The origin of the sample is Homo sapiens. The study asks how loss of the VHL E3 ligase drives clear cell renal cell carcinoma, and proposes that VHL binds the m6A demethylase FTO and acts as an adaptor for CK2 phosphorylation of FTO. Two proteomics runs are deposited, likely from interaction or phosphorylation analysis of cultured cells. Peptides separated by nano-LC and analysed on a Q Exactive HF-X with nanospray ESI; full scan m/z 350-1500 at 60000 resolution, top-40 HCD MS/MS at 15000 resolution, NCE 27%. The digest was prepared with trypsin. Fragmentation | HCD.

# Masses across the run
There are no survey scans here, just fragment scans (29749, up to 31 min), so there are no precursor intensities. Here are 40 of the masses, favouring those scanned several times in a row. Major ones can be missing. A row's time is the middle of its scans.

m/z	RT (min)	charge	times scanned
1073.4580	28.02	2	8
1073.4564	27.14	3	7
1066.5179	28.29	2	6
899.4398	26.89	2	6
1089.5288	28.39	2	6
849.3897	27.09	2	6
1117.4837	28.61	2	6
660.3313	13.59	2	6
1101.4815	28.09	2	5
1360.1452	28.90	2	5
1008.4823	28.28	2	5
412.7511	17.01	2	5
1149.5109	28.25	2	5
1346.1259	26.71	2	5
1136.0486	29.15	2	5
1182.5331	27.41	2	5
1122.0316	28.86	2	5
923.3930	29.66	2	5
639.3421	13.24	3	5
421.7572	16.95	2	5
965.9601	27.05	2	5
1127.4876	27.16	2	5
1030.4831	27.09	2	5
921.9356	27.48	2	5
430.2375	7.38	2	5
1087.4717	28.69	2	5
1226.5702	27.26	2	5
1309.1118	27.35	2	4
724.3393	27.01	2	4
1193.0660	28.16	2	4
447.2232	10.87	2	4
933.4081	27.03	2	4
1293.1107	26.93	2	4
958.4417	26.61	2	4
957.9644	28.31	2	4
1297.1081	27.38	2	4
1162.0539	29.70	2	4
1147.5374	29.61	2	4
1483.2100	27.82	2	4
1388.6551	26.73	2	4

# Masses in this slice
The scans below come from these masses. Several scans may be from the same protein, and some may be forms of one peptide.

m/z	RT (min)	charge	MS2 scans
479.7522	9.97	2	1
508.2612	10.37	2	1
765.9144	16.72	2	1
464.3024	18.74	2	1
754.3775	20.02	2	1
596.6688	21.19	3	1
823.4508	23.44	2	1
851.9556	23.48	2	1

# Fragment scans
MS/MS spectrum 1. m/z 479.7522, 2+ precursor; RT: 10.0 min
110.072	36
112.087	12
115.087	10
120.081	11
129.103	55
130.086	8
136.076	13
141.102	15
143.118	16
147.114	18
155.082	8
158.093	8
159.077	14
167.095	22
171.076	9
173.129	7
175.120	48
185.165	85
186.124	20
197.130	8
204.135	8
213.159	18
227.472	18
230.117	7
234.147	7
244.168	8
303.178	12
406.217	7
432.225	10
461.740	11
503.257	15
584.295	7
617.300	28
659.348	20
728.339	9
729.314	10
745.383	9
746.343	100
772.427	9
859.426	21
Suggested sequence: VLENAEGAR
Match probability: 0.99
Ion assignments: [(746.343, "y7"), (185.165, "a2"), (175.120, "y1"), (617.300, "y6"), (859.426, "y8"), (213.159, "b2"), (503.257, "y5"), (303.178, "y3"), (112.087, "imm(R-NH3)"), (729.314, "y7-NH3"), (432.225, "y4"), (728.339, "y7-H2O"), (158.093, "y1-NH3")]

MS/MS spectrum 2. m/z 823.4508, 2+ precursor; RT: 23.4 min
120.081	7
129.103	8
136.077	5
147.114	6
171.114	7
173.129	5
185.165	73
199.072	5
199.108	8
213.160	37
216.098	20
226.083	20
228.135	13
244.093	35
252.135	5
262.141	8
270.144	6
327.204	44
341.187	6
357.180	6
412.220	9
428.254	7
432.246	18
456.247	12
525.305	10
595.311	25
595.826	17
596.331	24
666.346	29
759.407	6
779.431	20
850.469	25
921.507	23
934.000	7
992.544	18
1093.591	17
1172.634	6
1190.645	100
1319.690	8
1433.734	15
Suggested sequence: VINEPTAAALAYGLDK
Match probability: 0.90
Ion assignments: [(1190.645, "y12"), (185.165, "a2"), (327.204, "b3"), (213.160, "b2"), (244.093, "int(NE)"), (666.346, "y6"), (850.469, "y8"), (595.311, "y5"), (596.331, "y12++ isotope"), (921.507, "y9"), (226.083, "int(NE-H2O)"), (216.098, "int(NE-CO)"), (779.431, "y7"), (992.544, "y10"), (432.246, "y4"), (1093.591, "y11"), (595.826, "y12++"), (1433.734, "y14"), (228.135, "int(IN)"), (456.247, "b4"), (525.305, "int(PTAAAL)"), (412.220, "int(PTAAA)"), (1319.690, "y13"), (262.141, "y2"), (129.103, "y1-H2O"), (199.108, "int(PT)"), (428.254, "a4"), (171.114, "int(GL)"), (357.180, "int(INE)"), (270.144, "int(PTA)"), (147.114, "y1"), (1172.634, "y12-H2O"), (252.135, "int(PTA-H2O)"), (136.077, "imm(Y)")]

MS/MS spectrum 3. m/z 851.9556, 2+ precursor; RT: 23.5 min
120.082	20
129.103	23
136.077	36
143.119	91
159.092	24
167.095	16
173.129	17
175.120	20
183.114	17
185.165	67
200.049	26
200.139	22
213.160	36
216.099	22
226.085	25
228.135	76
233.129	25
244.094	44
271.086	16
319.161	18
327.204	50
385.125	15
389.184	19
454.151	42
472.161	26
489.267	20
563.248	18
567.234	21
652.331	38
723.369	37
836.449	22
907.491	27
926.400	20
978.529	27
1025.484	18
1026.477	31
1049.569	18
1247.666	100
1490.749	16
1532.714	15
Against scan 2, this peptide measures about 57.01 Da heavier. Shared peaks include scan 2's b2 and b3. Shifted by that mass: scan 2's y4 to 489.267, y5 to 652.331, y6 to 723.369, y7 to 836.449, y8 to 907.491.
Suggested sequence: VINEPTAAALAYGLD[Carbamidomethyl]K
Match probability: 0.75
Ion assignments: [(1247.666, "y12"), (228.135, "int(IN)"), (185.165, "a2"), (327.204, "b3"), (244.094, "int(NE)"), (652.331, "y5"), (723.369, "y6"), (213.160, "b2"), (136.077, "imm(Y)"), (907.491, "y8"), (978.529, "y9"), (226.085, "int(NE-H2O)"), (129.103, "y1-H2O"), (216.099, "int(NE-CO)"), (200.139, "int(IN-CO)"), (836.449, "y7"), (489.267, "y4"), (1049.569, "y10"), (319.161, "y2"), (1490.749, "y14")]

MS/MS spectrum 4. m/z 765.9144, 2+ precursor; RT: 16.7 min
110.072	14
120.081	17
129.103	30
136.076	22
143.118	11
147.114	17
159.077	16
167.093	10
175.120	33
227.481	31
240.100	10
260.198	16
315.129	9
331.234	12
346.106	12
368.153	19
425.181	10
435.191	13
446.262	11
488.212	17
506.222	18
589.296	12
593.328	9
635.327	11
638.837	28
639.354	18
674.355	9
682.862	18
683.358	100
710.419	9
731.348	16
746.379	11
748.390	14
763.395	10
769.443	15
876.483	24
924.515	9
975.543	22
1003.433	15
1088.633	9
Suggested sequence: [Carbamidomethyl]-EQQIVIQSSGGLSK
Match probability: 0.60
Close rivals: E[Carbamidomethyl]QQIVIQSSGGLSK 0.10
Ion assignments, taking the likeliest candidate: [(129.103, "y1-H2O"), (876.483, "y9"), (975.543, "y10"), (147.114, "y1"), (159.077, "a1"), (746.379, "y8-NH3"), (635.327, "y7"), (763.395, "y8"), (425.181, "b3-H2O"), (1088.633, "y11"), (315.129, "b2")]

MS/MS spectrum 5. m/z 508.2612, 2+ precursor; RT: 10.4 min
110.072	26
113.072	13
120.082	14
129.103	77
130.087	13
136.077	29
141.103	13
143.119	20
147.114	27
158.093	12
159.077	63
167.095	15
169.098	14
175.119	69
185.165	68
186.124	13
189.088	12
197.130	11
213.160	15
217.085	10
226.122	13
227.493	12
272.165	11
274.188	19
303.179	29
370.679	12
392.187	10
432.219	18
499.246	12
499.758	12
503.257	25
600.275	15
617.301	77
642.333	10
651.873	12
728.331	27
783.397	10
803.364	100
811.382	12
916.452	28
Relative to scan 1, the neutral mass is about 57.02 Da heavier. Shared peaks include scan 1's b2, y1, y3, y4, y5 and y6. Moved by the same mass: scan 1's y7 to 803.364, y8 to 916.452.
Suggested sequence: VLE[Carbamidomethyl]NAEGAR
Match probability: 0.90
Ion assignments: [(803.364, "y7"), (617.301, "y6"), (175.119, "y1"), (185.165, "a2"), (303.179, "y3"), (916.452, "y8"), (503.257, "y5"), (432.219, "y4"), (600.275, "y6-NH3"), (213.160, "b2"), (158.093, "y1-NH3")]

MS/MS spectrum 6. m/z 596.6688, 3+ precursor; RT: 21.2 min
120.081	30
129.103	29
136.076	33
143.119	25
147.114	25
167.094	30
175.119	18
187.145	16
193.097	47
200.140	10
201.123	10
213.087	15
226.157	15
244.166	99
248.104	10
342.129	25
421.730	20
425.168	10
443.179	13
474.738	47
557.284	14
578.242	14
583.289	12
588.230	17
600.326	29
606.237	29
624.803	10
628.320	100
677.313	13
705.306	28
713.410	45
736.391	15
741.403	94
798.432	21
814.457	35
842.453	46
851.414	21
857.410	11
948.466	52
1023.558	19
Suggested sequence: no reliable match

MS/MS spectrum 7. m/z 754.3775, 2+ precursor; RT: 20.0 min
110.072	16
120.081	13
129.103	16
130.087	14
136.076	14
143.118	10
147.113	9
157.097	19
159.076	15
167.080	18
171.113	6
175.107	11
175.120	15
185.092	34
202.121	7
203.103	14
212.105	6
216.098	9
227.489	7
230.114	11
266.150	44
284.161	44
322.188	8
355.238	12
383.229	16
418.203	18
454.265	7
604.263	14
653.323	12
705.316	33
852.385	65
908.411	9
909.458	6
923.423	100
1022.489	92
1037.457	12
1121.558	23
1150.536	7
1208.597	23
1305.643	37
Suggested sequence: TTPSVVAFTADGE[Carbamidomethyl]R
Match probability: 0.70
Ion assignments: [(923.423, "y8"), (1022.489, "y9"), (852.385, "y7"), (284.161, "int(PSV)"), (266.150, "int(PSV-H2O)"), (1305.643, "y12"), (185.092, "b2-H2O"), (705.316, "y6"), (1121.558, "y10"), (1208.597, "y11"), (418.203, "y3"), (383.229, "int(PSVV)"), (175.120, "y1"), (604.263, "y5"), (203.103, "b2"), (120.081, "imm(F)"), (653.323, "y12++"), (175.107, "a2"), (143.118, "int(VA-CO)"), (454.265, "int(PSVVA)"), (171.113, "int(VA)")]

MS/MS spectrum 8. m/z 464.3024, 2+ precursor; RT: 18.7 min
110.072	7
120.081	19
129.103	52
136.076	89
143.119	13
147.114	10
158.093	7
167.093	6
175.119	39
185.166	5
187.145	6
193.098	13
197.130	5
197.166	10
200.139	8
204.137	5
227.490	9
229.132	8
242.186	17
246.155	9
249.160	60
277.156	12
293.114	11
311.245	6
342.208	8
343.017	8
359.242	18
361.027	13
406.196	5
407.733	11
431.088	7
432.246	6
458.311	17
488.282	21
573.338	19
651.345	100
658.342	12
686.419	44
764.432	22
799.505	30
Suggested sequence: KLLDIVAR
Match probability: 0.90
Ion assignments: [(686.419, "y6"), (175.119, "y1"), (799.505, "y7"), (573.338, "y5"), (458.311, "y4"), (242.186, "b2"), (246.155, "y2"), (229.132, "y2-NH3"), (158.093, "y1-NH3")]

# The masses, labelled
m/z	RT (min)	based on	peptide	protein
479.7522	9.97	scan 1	VLENAEGAR	HSPA9
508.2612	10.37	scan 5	VLE[Carbamidomethyl]NAEGAR	HSPA9
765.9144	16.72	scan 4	[Carbamidomethyl]-EQQIVIQSSGGLSK (uncertain)	HSPA9, if the peptide is right
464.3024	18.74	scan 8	KLLDIVAR	-
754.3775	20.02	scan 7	TTPSVVAFTADGE[Carbamidomethyl]R (uncertain)	HSPA9, if the peptide is right
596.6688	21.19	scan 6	unknown	-
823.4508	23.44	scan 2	VINEPTAAALAYGLDK	HSPA9
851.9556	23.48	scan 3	VINEPTAAALAYGLD[Carbamidomethyl]K (uncertain)	HSPA9, if the peptide is right

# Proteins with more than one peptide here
- Scans 1, 2 and 5: 2 peptides of Stress-70 protein, mitochondrial (HSPA9, P38646). These scans cover residues 77-85 and 219-234 of its 679 residues. Scans 3, 4 and 7 may belong here too.